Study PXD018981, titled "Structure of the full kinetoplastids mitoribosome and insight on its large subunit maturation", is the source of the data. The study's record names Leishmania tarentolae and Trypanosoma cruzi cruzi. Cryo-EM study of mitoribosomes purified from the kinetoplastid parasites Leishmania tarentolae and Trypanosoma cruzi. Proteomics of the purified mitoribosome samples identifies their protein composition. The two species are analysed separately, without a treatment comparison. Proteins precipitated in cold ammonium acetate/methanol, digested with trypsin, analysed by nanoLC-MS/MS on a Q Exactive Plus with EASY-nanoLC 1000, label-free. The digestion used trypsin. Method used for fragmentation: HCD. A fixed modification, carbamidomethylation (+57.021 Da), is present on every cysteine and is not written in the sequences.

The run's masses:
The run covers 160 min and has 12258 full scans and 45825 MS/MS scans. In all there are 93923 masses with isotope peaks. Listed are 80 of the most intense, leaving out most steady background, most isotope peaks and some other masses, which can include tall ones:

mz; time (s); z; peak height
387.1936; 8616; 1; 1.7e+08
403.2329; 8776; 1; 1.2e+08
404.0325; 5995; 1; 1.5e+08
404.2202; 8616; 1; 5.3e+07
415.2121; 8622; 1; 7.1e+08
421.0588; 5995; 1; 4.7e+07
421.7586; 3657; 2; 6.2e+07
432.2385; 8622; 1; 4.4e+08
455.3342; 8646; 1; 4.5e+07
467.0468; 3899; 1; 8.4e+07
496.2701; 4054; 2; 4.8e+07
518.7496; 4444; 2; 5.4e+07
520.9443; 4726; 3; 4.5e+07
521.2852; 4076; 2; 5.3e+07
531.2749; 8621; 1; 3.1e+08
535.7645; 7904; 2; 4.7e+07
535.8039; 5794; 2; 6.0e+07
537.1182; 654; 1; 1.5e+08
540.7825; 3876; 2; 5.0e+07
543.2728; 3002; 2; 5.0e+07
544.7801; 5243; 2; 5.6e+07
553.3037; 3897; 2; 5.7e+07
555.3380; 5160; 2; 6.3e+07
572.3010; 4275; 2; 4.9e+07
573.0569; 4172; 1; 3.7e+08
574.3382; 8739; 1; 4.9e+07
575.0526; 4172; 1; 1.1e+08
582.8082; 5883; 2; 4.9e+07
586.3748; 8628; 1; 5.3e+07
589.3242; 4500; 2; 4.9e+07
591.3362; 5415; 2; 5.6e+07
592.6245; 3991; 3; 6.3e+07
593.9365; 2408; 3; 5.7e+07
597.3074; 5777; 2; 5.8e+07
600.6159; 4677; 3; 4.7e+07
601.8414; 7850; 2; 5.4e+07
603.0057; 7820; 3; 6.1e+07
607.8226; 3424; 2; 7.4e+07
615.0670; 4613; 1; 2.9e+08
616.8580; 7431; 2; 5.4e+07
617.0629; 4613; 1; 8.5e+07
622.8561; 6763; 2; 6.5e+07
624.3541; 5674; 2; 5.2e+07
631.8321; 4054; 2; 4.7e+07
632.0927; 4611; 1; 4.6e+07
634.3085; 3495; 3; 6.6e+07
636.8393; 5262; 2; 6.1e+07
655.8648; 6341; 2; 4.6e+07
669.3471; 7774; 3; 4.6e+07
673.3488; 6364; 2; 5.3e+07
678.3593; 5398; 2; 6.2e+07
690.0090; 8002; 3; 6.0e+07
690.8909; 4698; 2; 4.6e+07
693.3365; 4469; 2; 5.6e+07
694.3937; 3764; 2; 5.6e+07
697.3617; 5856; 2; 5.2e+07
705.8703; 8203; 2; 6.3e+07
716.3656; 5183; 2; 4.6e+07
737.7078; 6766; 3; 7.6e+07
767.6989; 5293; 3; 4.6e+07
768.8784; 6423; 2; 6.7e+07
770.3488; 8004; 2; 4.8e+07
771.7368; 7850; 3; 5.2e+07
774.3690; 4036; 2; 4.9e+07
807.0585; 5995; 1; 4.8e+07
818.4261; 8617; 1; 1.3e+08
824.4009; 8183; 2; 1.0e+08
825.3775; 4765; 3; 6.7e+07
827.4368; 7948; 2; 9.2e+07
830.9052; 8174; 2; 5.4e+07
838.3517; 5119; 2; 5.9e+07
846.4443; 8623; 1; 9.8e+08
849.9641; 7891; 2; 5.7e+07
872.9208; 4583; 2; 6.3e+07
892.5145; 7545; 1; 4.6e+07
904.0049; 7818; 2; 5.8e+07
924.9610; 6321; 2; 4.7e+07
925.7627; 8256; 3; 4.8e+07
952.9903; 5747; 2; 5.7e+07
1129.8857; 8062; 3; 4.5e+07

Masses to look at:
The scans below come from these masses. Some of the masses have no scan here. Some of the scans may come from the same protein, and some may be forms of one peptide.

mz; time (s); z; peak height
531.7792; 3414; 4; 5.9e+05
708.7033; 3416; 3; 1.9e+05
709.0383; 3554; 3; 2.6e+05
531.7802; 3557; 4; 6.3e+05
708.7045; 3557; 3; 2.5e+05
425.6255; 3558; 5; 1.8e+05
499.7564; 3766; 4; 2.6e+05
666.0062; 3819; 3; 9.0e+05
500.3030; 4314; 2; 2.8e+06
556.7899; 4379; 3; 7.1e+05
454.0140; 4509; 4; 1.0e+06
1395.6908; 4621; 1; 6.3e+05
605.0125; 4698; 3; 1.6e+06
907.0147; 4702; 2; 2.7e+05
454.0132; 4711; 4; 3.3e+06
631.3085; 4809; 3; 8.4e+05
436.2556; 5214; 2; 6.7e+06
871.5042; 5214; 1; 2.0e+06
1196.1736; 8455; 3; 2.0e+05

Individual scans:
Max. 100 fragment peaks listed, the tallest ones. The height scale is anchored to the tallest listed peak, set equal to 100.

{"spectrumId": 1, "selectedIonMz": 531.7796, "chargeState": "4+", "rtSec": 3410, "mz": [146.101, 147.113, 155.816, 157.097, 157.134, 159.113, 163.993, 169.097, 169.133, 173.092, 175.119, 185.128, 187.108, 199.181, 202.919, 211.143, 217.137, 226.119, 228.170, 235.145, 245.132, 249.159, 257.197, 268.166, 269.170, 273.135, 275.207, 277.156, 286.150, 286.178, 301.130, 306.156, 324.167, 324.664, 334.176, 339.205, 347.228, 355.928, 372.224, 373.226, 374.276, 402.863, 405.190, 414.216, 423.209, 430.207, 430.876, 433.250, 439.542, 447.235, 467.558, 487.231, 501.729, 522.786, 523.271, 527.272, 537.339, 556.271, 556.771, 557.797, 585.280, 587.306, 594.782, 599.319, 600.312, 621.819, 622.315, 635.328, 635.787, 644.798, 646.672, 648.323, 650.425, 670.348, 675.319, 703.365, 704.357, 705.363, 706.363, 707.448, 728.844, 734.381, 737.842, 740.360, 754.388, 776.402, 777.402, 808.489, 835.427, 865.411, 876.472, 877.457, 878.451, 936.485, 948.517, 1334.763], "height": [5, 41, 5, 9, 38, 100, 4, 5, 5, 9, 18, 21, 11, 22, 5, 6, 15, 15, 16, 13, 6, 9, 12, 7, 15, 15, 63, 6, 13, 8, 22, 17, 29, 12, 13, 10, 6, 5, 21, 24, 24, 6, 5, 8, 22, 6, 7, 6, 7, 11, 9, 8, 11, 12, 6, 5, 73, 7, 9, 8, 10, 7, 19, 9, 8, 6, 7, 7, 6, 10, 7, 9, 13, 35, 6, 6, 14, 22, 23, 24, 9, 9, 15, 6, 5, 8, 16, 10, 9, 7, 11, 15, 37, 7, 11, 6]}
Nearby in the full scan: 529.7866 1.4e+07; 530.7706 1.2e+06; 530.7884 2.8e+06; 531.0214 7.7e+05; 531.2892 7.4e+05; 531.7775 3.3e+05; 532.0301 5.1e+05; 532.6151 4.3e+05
Putative peptide: SVHYLAHQHDQTGIYVKK
Probability correct: 0.99
Could also be: none found
Source protein: DNA photolyase, putative (LtaPh_0903600, A0A640K9A1)
Labelled peaks: 147.113 is y1, 159.113 is a2, 169.097 is b2-H2O, 187.108 is b2, 257.197 is y2-H2O, 269.170 is y4(2+), 275.207 is y2, 306.156 is b3-H2O, 324.167 is b3, 334.176 is internal GIY, 374.276 is y3, 414.216 is internal HYL, 439.542 is b11(3+), 487.231 is b4, 527.272 is prec-H2O(4+), 537.339 is y4, 594.782 is b10(2+), 600.312 is b5, 646.672 is y16(3+), 650.425 is y5, 707.448 is y6, 728.844 is b13-H2O(2+), 737.842 is b13(2+), 754.388 is y13-NH3(2+), 808.489 is y7
Likely also present: ERHPQLTQCVSLK (3+), giving 286.150 is b2, 347.228 is y3, 423.209 is b3, 648.323 is b5, 948.517 is y8

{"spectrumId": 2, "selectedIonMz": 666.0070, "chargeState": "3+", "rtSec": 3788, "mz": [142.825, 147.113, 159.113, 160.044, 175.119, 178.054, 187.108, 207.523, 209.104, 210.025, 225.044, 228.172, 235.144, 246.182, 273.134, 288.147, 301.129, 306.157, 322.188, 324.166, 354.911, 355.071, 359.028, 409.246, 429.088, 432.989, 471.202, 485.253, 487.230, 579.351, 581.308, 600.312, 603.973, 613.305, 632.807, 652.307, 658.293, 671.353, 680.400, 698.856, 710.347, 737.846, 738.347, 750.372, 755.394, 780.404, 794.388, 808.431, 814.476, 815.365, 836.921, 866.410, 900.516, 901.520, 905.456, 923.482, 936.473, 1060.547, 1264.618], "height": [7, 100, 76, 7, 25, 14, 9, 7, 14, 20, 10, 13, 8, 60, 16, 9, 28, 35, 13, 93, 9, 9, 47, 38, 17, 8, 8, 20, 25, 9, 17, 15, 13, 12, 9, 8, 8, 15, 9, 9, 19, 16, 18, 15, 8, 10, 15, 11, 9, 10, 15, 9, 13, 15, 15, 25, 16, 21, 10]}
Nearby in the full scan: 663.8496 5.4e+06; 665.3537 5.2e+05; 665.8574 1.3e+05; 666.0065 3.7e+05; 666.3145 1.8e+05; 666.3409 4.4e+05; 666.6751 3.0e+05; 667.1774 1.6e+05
Compared with scan 1, this peptide measures about 128.09 Da lighter. Shared peaks include that scan's b2, b3, b4, b5, b13(2+) and y1. Shifted by that mass, divided by the ion's charge: scan 1's y3 to 246.182 (y2 here), y4 to 409.246 (y3 here), y6 to 579.351 (y5 here), y7 to 680.400 (y6 here), y16(3+) to 603.973 (y15(3+) here).
Putative peptide: SVHYLAHQHDQTGIYVK
Probability correct: 0.99
Could also be: none found
Source protein: DNA photolyase, putative (LtaPh_0903600, A0A640K9A1)
Labelled peaks: 147.113 is y1, 159.113 is a2, 187.108 is b2, 209.104 is internal AH, 228.172 is y2-H2O, 246.182 is y2, 273.134 is internal HY-CO, 301.129 is internal HY, 306.157 is b3-H2O, 322.188 is internal LAH, 324.166 is b3, 409.246 is y3, 485.253 is internal HYLA, 487.230 is b4, 579.351 is y5, 600.312 is b5, 603.973 is y15(3+), 671.353 is b6, 680.400 is y6, 698.856 is y12(2+), 737.846 is b13(2+), 738.347 is b13(2+) iso1, 755.394 is y13(2+), 794.388 is b14(2+), 836.921 is y14(2+), 905.456 is y15(2+), 923.482 is y8, 936.473 is b8, 1060.547 is y9

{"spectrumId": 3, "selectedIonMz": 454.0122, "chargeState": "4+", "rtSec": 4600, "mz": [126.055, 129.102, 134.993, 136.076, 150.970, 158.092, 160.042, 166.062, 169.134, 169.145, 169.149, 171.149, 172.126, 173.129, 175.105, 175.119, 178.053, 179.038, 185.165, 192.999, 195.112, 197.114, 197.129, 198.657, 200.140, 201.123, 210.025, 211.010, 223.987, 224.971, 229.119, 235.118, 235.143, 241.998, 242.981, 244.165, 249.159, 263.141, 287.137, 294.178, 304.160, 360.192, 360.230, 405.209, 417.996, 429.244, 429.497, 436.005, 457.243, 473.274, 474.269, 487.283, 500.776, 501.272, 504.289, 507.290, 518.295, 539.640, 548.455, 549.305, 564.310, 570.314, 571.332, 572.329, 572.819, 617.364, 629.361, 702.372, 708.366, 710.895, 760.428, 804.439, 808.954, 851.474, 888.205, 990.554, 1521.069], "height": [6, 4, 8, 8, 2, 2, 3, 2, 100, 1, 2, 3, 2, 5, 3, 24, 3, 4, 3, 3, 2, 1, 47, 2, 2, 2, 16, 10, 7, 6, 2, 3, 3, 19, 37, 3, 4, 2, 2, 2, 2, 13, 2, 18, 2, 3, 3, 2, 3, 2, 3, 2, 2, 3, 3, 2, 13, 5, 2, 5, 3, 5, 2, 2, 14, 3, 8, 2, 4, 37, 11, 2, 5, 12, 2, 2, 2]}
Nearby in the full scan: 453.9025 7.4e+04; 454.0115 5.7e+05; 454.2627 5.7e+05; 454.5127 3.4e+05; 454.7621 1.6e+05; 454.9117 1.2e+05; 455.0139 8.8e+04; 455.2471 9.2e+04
Putative peptide: VPPVYIHRPHVLTER
Probability correct: 0.99
Could also be: none found
Source protein: DNA photolyase, putative (LtaPh_0903600, A0A640K9A1)
Labelled peaks: 136.076 is immonium Y, 158.092 is y1-NH3, 169.134 is a2, 175.119 is y1, 195.112 is internal PP, 197.129 is b2, 235.118 is internal PH, 235.143 is internal VY-CO, 263.141 is internal VY, 287.137 is y2-NH3, 294.178 is b3, 304.160 is y2, 360.192 is internal PVY, 405.209 is y3, 429.244 is y14(4+), 429.497 is y14(4+) iso1, 457.243 is internal PPVY, 473.274 is b8-NH3(2+), 474.269 is y11(3+), 501.272 is y4-NH3, 504.289 is y8(2+), 507.290 is y12(3+), 518.295 is y4, 539.640 is y13(3+), 564.310 is y9-NH3(2+), 570.314 is internal YIHR, 572.819 is y9(2+), 617.364 is y5, 629.361 is y10(2+), 702.372 is y11-NH3(2+), 710.895 is y11(2+), 760.428 is y12(2+), 808.954 is y13(2+), 851.474 is y7, 990.554 is y8-NH3

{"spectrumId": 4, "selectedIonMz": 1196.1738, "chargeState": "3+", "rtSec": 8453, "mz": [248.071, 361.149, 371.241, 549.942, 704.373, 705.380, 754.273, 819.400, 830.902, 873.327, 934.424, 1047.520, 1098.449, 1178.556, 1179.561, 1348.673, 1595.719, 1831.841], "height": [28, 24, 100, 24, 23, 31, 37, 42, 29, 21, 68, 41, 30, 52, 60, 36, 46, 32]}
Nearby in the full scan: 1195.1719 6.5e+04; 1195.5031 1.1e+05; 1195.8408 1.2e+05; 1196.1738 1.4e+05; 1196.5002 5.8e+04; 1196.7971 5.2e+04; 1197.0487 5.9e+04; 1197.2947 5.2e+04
Putative peptide: CSLDYDPFVCYGNYAYSCGLMLDDFGEPVR via the M+3 peak
Probability correct: 0.90
Could also be: none found
Source protein: DNA photolyase, putative (LtaPh_0903600, A0A640K9A1)
Labelled peaks: 248.071 is b2, 361.149 is b3, 371.241 is y3, 704.373 is y6, 705.380 is y6 iso1, 754.273 is b6, 819.400 is y7, 934.424 is y8, 1047.520 is y9, 1178.556 is y10, 1179.561 is y10 iso1, 1348.673 is y12, 1595.719 is y14

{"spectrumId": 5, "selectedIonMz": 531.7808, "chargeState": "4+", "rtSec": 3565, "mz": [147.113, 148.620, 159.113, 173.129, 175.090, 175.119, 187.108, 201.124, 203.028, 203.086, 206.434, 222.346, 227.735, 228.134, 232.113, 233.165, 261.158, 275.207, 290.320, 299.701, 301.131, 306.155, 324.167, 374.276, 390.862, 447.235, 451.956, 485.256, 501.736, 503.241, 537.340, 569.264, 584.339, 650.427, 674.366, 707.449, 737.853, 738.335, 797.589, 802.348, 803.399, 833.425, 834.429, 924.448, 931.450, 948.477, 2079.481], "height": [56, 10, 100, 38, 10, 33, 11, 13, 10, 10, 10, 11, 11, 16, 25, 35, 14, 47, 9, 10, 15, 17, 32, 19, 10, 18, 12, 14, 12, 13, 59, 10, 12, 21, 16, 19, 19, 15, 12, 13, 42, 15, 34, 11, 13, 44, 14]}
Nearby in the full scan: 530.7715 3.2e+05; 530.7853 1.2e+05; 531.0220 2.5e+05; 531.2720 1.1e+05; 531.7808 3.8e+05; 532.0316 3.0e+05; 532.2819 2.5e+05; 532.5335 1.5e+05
The same precursor as scan 1, but 3 min later. The peaks in common include scan 1's b3, b13(2+), y1, y2, y3, y4, y5 and y6.
Putative peptide: SVHYLAHQHDQTGIYVKK
Probability correct: 0.99
Could also be: none found
Source protein: DNA photolyase, putative (LtaPh_0903600, A0A640K9A1)
Labelled peaks: 147.113 is y1, 159.113 is a2, 187.108 is b2, 275.207 is y2, 301.131 is internal HY, 306.155 is b3-H2O, 324.167 is b3, 374.276 is y3, 485.256 is y12(3+), 537.340 is y4, 650.427 is y5, 707.449 is y6, 737.853 is b13(2+)

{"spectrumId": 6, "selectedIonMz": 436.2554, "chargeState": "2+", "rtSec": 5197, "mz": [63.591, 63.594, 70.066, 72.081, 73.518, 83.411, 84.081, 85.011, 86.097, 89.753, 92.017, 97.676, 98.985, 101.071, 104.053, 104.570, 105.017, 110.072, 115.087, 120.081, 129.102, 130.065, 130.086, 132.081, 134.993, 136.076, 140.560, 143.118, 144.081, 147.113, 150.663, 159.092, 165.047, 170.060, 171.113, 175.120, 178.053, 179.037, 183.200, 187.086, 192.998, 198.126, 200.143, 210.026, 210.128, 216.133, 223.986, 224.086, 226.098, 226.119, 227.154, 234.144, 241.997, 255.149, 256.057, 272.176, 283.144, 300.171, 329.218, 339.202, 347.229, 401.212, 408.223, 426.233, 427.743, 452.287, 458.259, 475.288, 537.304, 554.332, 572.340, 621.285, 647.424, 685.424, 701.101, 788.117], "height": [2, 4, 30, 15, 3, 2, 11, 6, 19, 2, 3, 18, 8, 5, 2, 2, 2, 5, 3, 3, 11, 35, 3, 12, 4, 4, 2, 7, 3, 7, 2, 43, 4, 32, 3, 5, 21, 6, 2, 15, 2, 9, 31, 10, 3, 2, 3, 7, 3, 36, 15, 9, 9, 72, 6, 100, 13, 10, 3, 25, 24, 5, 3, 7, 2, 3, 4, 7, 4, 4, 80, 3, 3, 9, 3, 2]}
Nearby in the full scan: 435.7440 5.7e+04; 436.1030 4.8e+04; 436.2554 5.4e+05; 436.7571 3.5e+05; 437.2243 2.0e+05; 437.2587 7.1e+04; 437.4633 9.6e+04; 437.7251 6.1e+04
Putative peptide: WLPQLSK
Probability correct: 0.99
Could also be: none found
Source protein: DNA photolyase, putative (LtaPh_0903600, A0A640K9A1)
Labelled peaks: 70.066 is immonium P, 84.081 is immonium K-NH3, 86.097 is immonium L/I, 101.071 is immonium Q, 129.102 is y1-H2O, 130.086 is y1-NH3, 147.113 is y1, 159.092 is immonium W, 216.133 is y2-H2O, 234.144 is y2, 272.176 is a2, 300.171 is b2, 329.218 is y3-H2O, 339.202 is internal LPQ, 347.229 is y3, 426.233 is internal PQLS, 427.743 is prec-NH3(2+), 452.287 is internal LPQL, 458.259 is y4-NH3, 475.288 is y4, 554.332 is y5-H2O, 572.340 is y5, 685.424 is y6

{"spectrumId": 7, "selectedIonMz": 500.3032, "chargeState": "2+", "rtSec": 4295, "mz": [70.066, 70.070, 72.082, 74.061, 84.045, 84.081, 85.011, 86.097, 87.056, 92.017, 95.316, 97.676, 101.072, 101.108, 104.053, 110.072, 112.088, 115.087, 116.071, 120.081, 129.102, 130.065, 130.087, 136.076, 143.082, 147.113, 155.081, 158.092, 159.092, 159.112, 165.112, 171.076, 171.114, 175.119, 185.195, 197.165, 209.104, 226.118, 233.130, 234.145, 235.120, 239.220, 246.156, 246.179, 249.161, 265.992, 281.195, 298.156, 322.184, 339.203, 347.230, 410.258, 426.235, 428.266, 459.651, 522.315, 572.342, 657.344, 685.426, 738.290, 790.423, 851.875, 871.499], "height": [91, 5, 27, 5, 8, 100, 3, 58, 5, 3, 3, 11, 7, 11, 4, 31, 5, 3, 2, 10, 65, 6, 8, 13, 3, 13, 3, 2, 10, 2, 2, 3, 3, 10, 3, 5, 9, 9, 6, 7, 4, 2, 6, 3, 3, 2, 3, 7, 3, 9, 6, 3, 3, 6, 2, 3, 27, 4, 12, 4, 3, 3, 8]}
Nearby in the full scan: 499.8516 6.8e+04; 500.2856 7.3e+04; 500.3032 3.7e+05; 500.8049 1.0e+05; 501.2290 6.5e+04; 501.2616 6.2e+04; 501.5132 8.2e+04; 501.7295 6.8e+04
Compared with scan 6, this peptide measures about 128.10 Da heavier. The peaks in common include scan 6's y1, y2, y3, y5 and y6. Shifted by that mass: scan 6's b2 to 428.266 (b3 here).
Putative peptide: KWLPQLSK
Probability correct: 0.99
Could also be: none found
Source protein: DNA photolyase, putative (LtaPh_0903600, A0A640K9A1)
Labelled peaks: 70.066 is immonium P, 84.045 is immonium Q-NH3, 84.081 is immonium K-NH3, 86.097 is immonium L/I, 101.072 is immonium Q, 101.108 is a1, 129.102 is y1-H2O, 130.087 is y1-NH3, 147.113 is y1, 159.092 is immonium W, 234.145 is y2, 298.156 is b2-NH3, 339.203 is internal LPQ, 347.230 is y3, 410.258 is b3-H2O, 426.235 is internal PQLS, 428.266 is b3, 572.342 is y5, 685.426 is y6, 871.499 is y7

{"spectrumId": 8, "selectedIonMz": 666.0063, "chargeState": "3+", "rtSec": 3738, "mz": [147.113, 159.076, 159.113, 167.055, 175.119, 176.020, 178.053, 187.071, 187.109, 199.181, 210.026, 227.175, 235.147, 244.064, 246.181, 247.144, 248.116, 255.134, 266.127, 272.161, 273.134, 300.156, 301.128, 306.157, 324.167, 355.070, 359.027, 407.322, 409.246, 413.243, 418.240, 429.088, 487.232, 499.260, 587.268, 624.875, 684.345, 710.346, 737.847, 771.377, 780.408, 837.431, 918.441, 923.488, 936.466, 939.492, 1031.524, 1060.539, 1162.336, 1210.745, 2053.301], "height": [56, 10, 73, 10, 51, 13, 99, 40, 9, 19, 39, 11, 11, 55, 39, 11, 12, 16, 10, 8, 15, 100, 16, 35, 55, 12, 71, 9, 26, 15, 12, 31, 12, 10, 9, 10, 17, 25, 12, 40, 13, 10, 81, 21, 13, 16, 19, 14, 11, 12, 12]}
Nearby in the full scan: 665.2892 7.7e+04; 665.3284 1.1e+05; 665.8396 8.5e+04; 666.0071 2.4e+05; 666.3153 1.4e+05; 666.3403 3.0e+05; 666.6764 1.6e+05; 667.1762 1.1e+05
The same precursor as scan 2. Recurring here: scan 2's b4, b8, b13(2+), y1, y2, y3, y8 and y9.
Putative peptide: SVHYLAHQHDQTGIYVK
Probability correct: 0.99
Could also be: none found
Source protein: DNA photolyase, putative (LtaPh_0903600, A0A640K9A1)
Labelled peaks: 147.113 is y1, 159.113 is a2, 187.109 is b2, 246.181 is y2, 272.161 is internal TGI, 306.157 is b3-H2O, 324.167 is b3, 409.246 is y3, 487.232 is b4, 737.847 is b13(2+), 923.488 is y8, 936.466 is b8, 1060.539 is y9

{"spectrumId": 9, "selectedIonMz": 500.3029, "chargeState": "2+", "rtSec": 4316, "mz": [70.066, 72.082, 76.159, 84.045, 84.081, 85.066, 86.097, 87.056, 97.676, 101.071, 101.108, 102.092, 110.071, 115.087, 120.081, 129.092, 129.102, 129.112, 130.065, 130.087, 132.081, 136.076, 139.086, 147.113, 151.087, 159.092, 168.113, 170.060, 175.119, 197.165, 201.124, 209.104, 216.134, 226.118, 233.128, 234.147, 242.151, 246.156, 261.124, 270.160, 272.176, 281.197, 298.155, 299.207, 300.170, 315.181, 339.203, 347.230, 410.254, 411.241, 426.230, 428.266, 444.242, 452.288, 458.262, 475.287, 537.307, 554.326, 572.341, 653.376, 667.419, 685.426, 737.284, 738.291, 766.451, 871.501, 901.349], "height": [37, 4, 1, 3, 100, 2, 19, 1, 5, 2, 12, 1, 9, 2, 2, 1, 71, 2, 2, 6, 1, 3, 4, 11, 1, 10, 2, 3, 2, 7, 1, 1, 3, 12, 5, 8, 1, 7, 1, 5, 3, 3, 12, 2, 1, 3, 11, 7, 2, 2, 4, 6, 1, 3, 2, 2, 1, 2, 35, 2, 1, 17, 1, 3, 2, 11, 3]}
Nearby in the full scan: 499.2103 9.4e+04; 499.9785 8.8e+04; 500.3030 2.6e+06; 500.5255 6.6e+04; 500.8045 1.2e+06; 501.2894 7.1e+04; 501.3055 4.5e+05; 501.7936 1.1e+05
Same precursor as scan 7 and at about the same time. The peaks in common include that scan's b3, y1, y2, y3, y5, y6 and y7.
Putative peptide: KWLPQLSK
Probability correct: 0.99
Could also be: none found
Source protein: DNA photolyase, putative (LtaPh_0903600, A0A640K9A1)
Labelled peaks: 70.066 is immonium P, 84.045 is immonium Q-NH3, 84.081 is immonium K-NH3, 86.097 is immonium L/I, 101.071 is immonium Q, 101.108 is a1, 129.102 is y1-H2O, 130.087 is y1-NH3, 147.113 is y1, 159.092 is immonium W, 201.124 is internal LS, 216.134 is y2-H2O, 226.118 is internal PQ, 234.147 is y2, 242.151 is internal QL, 272.176 is internal WL-CO, 298.155 is b2-NH3, 300.170 is internal WL, 315.181 is b2, 339.203 is internal LPQ, 347.230 is y3, 410.254 is b3-H2O, 411.241 is b3-NH3, 428.266 is b3, 452.288 is internal LPQL, 458.262 is y4-NH3, 475.287 is y4, 554.326 is y5-H2O, 572.341 is y5, 653.376 is b5, 667.419 is y6-H2O, 685.426 is y6, 871.501 is y7

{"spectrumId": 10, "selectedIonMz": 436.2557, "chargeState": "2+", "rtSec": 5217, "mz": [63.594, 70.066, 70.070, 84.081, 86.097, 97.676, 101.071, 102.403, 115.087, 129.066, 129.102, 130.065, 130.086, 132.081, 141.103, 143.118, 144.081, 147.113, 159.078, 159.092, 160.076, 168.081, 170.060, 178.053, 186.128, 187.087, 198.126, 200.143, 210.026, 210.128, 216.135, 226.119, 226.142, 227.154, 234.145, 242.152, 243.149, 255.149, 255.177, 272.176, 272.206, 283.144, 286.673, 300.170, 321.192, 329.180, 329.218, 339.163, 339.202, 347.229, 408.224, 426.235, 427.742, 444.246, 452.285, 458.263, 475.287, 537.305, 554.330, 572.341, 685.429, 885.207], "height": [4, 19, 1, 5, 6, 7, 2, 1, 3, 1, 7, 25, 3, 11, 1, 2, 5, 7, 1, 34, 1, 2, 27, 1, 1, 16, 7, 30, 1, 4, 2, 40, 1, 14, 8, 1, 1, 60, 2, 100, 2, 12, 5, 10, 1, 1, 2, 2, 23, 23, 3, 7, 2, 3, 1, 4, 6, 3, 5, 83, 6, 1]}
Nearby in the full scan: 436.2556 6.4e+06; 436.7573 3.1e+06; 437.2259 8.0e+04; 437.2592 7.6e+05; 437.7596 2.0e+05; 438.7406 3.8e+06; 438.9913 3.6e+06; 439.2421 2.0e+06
The same precursor as scan 6 and at about the same time. The peaks in common include scan 6's b2, y1, y2, y3, y4, y5 and y6.
Putative peptide: WLPQLSK
Probability correct: 0.99
Could also be: none found
Source protein: DNA photolyase, putative (LtaPh_0903600, A0A640K9A1)
Labelled peaks: 70.066 is immonium P, 84.081 is immonium K-NH3, 86.097 is immonium L/I, 101.071 is immonium Q, 129.102 is y1-H2O, 130.086 is y1-NH3, 147.113 is y1, 159.092 is immonium W, 198.126 is internal PQ-CO, 216.135 is y2-H2O, 226.119 is internal PQ, 234.145 is y2, 242.152 is internal QL, 272.176 is a2, 286.673 is y5(2+), 300.170 is b2, 329.180 is internal QLS, 329.218 is y3-H2O, 339.202 is internal LPQ, 347.229 is y3, 426.235 is internal PQLS, 427.742 is prec-NH3(2+), 452.285 is internal LPQL, 458.263 is y4-NH3, 475.287 is y4, 554.330 is y5-H2O, 572.341 is y5, 685.429 is y6

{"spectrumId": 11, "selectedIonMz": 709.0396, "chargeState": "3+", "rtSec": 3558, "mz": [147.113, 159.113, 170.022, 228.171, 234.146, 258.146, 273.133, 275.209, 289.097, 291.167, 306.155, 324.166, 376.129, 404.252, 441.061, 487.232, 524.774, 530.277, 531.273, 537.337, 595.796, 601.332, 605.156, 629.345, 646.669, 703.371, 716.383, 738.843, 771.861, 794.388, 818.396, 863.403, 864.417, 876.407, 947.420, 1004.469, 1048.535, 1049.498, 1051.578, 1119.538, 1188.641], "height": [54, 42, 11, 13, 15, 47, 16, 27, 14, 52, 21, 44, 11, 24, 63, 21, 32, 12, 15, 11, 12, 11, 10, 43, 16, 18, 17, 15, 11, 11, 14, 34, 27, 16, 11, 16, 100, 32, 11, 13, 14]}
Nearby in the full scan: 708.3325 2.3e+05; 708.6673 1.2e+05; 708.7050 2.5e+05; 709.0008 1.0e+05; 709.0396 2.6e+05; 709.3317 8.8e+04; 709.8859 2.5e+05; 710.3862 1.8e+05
Putative peptide: SVHYLAHQHDQTGIYVKK via the M+1 peak
Probability correct: 0.90
Could also be: none found
Source protein: DNA photolyase, putative (LtaPh_0903600, A0A640K9A1)
Labelled peaks: 147.113 is y1, 159.113 is a2, 275.209 is y2, 306.155 is b3-H2O, 324.166 is b3, 487.232 is b4, 537.337 is y4, 646.669 is y16(3+), 794.388 is b14(2+), 1051.578 is y9, 1188.641 is y10

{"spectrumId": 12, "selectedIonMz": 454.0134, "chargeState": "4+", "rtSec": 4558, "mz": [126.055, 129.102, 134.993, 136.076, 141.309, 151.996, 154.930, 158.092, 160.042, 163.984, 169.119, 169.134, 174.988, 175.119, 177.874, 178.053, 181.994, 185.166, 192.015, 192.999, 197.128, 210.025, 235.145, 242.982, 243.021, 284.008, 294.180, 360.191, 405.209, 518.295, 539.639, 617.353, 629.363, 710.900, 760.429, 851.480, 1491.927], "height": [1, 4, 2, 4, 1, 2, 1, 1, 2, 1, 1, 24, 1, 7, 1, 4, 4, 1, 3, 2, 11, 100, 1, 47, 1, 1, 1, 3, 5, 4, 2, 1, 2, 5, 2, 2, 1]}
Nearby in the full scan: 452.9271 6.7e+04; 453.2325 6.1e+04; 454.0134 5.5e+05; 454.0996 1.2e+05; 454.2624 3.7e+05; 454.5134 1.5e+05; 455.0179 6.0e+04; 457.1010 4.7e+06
Same precursor as scan 3. The peaks in common include that scan's y1, y3, y4, y7, y10(2+), y11(2+), y12(2+) and y13(3+).
Putative peptide: VPPVYIHRPHVLTER
Probability correct: 0.99
Could also be: none found
Source protein: DNA photolyase, putative (LtaPh_0903600, A0A640K9A1)
Labelled peaks: 136.076 is immonium Y, 158.092 is y1-NH3, 169.134 is a2, 175.119 is y1, 197.128 is b2, 294.180 is b3, 360.191 is internal PVY, 405.209 is y3, 518.295 is y4, 539.639 is y13(3+), 629.363 is y10(2+), 710.900 is y11(2+), 760.429 is y12(2+), 851.480 is y7

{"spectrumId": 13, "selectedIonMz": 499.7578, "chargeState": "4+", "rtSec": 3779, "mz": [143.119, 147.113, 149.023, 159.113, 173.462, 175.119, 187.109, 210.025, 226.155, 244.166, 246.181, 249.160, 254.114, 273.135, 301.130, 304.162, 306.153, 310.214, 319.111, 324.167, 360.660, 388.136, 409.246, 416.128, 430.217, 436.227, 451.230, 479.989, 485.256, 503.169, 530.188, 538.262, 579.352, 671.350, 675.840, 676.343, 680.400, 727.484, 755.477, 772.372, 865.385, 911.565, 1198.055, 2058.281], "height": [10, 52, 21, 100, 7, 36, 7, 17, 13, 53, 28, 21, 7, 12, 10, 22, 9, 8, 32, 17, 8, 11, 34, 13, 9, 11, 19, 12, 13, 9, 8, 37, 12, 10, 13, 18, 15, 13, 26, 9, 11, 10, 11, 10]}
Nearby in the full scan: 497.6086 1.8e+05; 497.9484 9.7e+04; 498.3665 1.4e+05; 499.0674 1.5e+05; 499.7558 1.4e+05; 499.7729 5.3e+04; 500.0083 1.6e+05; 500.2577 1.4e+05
The same neutral mass as scan 2, in a different charge state and at about the same time. Shared peaks include that scan's b2, b3, b6, y1, y2, y3, y5 and y6.
Putative peptide: SVHYLAHQHDQTGIYVK
Probability correct: 0.99
Could also be: none found
Source protein: DNA photolyase, putative (LtaPh_0903600, A0A640K9A1)
Labelled peaks: 147.113 is y1, 159.113 is a2, 187.109 is b2, 246.181 is y2, 324.167 is b3, 409.246 is y3, 579.352 is y5, 671.350 is b6, 680.400 is y6

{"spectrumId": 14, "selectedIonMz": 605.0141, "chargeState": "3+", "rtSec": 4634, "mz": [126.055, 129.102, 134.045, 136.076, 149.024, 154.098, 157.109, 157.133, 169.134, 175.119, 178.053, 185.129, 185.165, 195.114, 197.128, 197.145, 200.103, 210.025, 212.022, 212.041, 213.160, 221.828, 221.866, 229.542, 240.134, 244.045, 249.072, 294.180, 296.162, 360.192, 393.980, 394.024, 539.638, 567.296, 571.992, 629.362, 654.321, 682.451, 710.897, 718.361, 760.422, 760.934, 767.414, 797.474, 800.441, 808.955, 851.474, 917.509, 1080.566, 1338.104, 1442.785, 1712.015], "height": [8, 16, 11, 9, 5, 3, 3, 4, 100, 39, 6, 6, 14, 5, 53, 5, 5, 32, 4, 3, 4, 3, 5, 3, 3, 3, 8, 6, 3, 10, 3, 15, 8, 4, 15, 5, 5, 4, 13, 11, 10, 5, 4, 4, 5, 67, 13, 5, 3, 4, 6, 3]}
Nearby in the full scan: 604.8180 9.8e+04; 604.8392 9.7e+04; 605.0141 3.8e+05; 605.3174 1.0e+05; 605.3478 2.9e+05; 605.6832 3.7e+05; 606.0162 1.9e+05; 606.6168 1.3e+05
Same neutral mass as scan 3, in a different charge state. Recurring here: that scan's b3, y1, y7, y10(2+), y11(2+), y12(2+), y13(2+) and y13(3+).
Putative peptide: VPPVYIHRPHVLTER
Probability correct: 0.90
Could also be: none found
Source protein: DNA photolyase, putative (LtaPh_0903600, A0A640K9A1)
Labelled peaks: 136.076 is immonium Y, 157.109 is y1-H2O, 169.134 is a2, 175.119 is y1, 185.165 is internal VL-CO, 195.114 is internal PP, 197.128 is b2, 213.160 is internal VL, 294.180 is b3, 360.192 is internal PVY, 539.638 is y13(3+), 571.992 is y14(3+), 629.362 is y10(2+), 710.897 is y11(2+), 760.422 is y12(2+), 800.441 is y13-NH3(2+), 808.955 is y13(2+), 851.474 is y7

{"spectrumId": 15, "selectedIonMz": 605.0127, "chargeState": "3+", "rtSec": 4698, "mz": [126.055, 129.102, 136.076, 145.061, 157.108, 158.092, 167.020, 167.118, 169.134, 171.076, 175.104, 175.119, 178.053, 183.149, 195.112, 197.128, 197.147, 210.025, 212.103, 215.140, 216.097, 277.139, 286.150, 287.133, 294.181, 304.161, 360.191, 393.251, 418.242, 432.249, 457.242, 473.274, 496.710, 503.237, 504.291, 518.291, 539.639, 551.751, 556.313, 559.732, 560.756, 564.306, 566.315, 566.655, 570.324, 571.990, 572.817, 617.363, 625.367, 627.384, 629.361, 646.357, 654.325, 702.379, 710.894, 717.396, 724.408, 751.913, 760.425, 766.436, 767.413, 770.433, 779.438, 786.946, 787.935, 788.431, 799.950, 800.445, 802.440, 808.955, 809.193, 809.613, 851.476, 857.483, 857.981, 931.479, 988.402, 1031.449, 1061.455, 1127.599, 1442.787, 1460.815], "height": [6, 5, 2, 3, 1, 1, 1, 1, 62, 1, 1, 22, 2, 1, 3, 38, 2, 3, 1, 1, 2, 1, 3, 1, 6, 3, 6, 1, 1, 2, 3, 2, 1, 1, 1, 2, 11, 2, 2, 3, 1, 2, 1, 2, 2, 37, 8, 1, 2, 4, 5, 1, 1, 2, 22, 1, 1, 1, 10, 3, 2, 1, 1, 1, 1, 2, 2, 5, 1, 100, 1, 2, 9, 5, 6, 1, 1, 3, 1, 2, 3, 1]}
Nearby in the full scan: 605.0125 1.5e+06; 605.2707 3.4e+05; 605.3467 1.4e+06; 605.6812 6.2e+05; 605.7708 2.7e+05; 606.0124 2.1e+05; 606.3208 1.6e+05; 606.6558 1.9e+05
Same neutral mass as scan 3, at another charge, but 2 min later. Shared peaks include scan 3's y7, y8(2+), y9(2+), y10(2+), y11(2+), y12(2+), y13(2+) and y13(3+).
Putative peptide: VPPVYIHRPHVLTER
Probability correct: 0.99
Could also be: none found
Source protein: DNA photolyase, putative (LtaPh_0903600, A0A640K9A1)
Labelled peaks: 136.076 is immonium Y, 157.108 is y1-H2O, 158.092 is y1-NH3, 167.118 is internal PP-CO, 169.134 is a2, 175.119 is y1, 195.112 is internal PP, 197.128 is b2, 215.140 is internal LT, 286.150 is y2-H2O, 287.133 is y2-NH3, 294.181 is b3, 304.161 is y2, 360.191 is internal PVY, 393.251 is b4, 457.242 is internal PPVY, 473.274 is b8-NH3(2+), 504.291 is y8(2+), 518.291 is y4, 539.639 is y13(3+), 556.313 is b5, 564.306 is y9-NH3(2+), 570.324 is internal PPVYI, 571.990 is y14(3+), 572.817 is y9(2+), 617.363 is y5, 629.361 is y10(2+), 702.379 is y11-NH3(2+), 710.894 is y11(2+), 751.913 is y12-NH3(2+), 760.425 is y12(2+), 766.436 is internal PVYIHR, 799.950 is y13-H2O(2+), 800.445 is y13-NH3(2+), 808.955 is y13(2+), 851.476 is y7, 857.483 is y14(2+), 857.981 is y14(2+) iso1, 1127.599 is y9-NH3

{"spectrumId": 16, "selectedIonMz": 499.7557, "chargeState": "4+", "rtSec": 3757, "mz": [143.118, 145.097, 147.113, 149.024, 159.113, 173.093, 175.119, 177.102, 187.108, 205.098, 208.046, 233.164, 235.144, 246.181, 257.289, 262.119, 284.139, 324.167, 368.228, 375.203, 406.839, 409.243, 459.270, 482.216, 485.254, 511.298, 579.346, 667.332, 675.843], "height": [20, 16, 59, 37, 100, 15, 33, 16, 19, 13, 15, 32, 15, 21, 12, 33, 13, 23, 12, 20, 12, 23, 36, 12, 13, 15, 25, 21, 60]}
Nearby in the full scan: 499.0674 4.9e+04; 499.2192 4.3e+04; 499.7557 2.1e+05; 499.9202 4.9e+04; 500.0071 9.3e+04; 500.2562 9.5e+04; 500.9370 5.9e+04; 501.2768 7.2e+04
The same neutral mass as scan 8, in a different charge state and at about the same time. Recurring here: scan 8's b2, b3, y1, y2 and y3.
Putative peptide: SVHYLAHQHDQTGIYVK
Probability correct: 0.90
Could also be: none found
Source protein: DNA photolyase, putative (LtaPh_0903600, A0A640K9A1)
Labelled peaks: 147.113 is y1, 159.113 is a2, 187.108 is b2, 246.181 is y2, 324.167 is b3, 409.243 is y3, 485.254 is internal HYLA, 579.346 is y5

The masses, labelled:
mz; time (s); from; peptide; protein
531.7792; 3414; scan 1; SVHYLAHQHDQTGIYVKK; DNA photolyase, putative (A0A640K9A1)
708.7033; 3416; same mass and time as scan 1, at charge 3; SVHYLAHQHDQTGIYVKK; DNA photolyase, putative (A0A640K9A1)
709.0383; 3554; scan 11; SVHYLAHQHDQTGIYVKK via the M+1 peak; DNA photolyase, putative (A0A640K9A1)
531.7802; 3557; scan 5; SVHYLAHQHDQTGIYVKK; DNA photolyase, putative (A0A640K9A1)
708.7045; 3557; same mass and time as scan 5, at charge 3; SVHYLAHQHDQTGIYVKK; DNA photolyase, putative (A0A640K9A1)
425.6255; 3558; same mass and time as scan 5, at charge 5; SVHYLAHQHDQTGIYVKK; DNA photolyase, putative (A0A640K9A1)
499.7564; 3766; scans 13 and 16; SVHYLAHQHDQTGIYVK; DNA photolyase, putative (A0A640K9A1)
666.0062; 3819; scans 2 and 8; SVHYLAHQHDQTGIYVK; DNA photolyase, putative (A0A640K9A1)
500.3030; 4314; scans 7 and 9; KWLPQLSK; DNA photolyase, putative (A0A640K9A1)
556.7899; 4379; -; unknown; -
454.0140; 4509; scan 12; VPPVYIHRPHVLTER; DNA photolyase, putative (A0A640K9A1)
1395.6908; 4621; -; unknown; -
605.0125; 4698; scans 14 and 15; VPPVYIHRPHVLTER; DNA photolyase, putative (A0A640K9A1)
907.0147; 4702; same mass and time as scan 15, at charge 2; VPPVYIHRPHVLTER; DNA photolyase, putative (A0A640K9A1)
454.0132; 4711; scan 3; VPPVYIHRPHVLTER; DNA photolyase, putative (A0A640K9A1)
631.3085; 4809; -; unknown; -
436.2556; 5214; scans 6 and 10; WLPQLSK; DNA photolyase, putative (A0A640K9A1)
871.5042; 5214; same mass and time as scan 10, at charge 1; WLPQLSK; DNA photolyase, putative (A0A640K9A1)
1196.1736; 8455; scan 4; CSLDYDPFVCYGNYAYSCGLMLDDFGEPVR via the M+3 peak; DNA photolyase, putative (A0A640K9A1)

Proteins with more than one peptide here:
- Scans 1, 2, 3, 4, 5, 6, 7, 8, 9, 10, 11, 12, 13, 14, 15 and 16: 6 peptides of DNA photolyase, putative (LtaPh_0903600, A0A640K9A1). These scans cover residues 882-951 of its 1078 residues.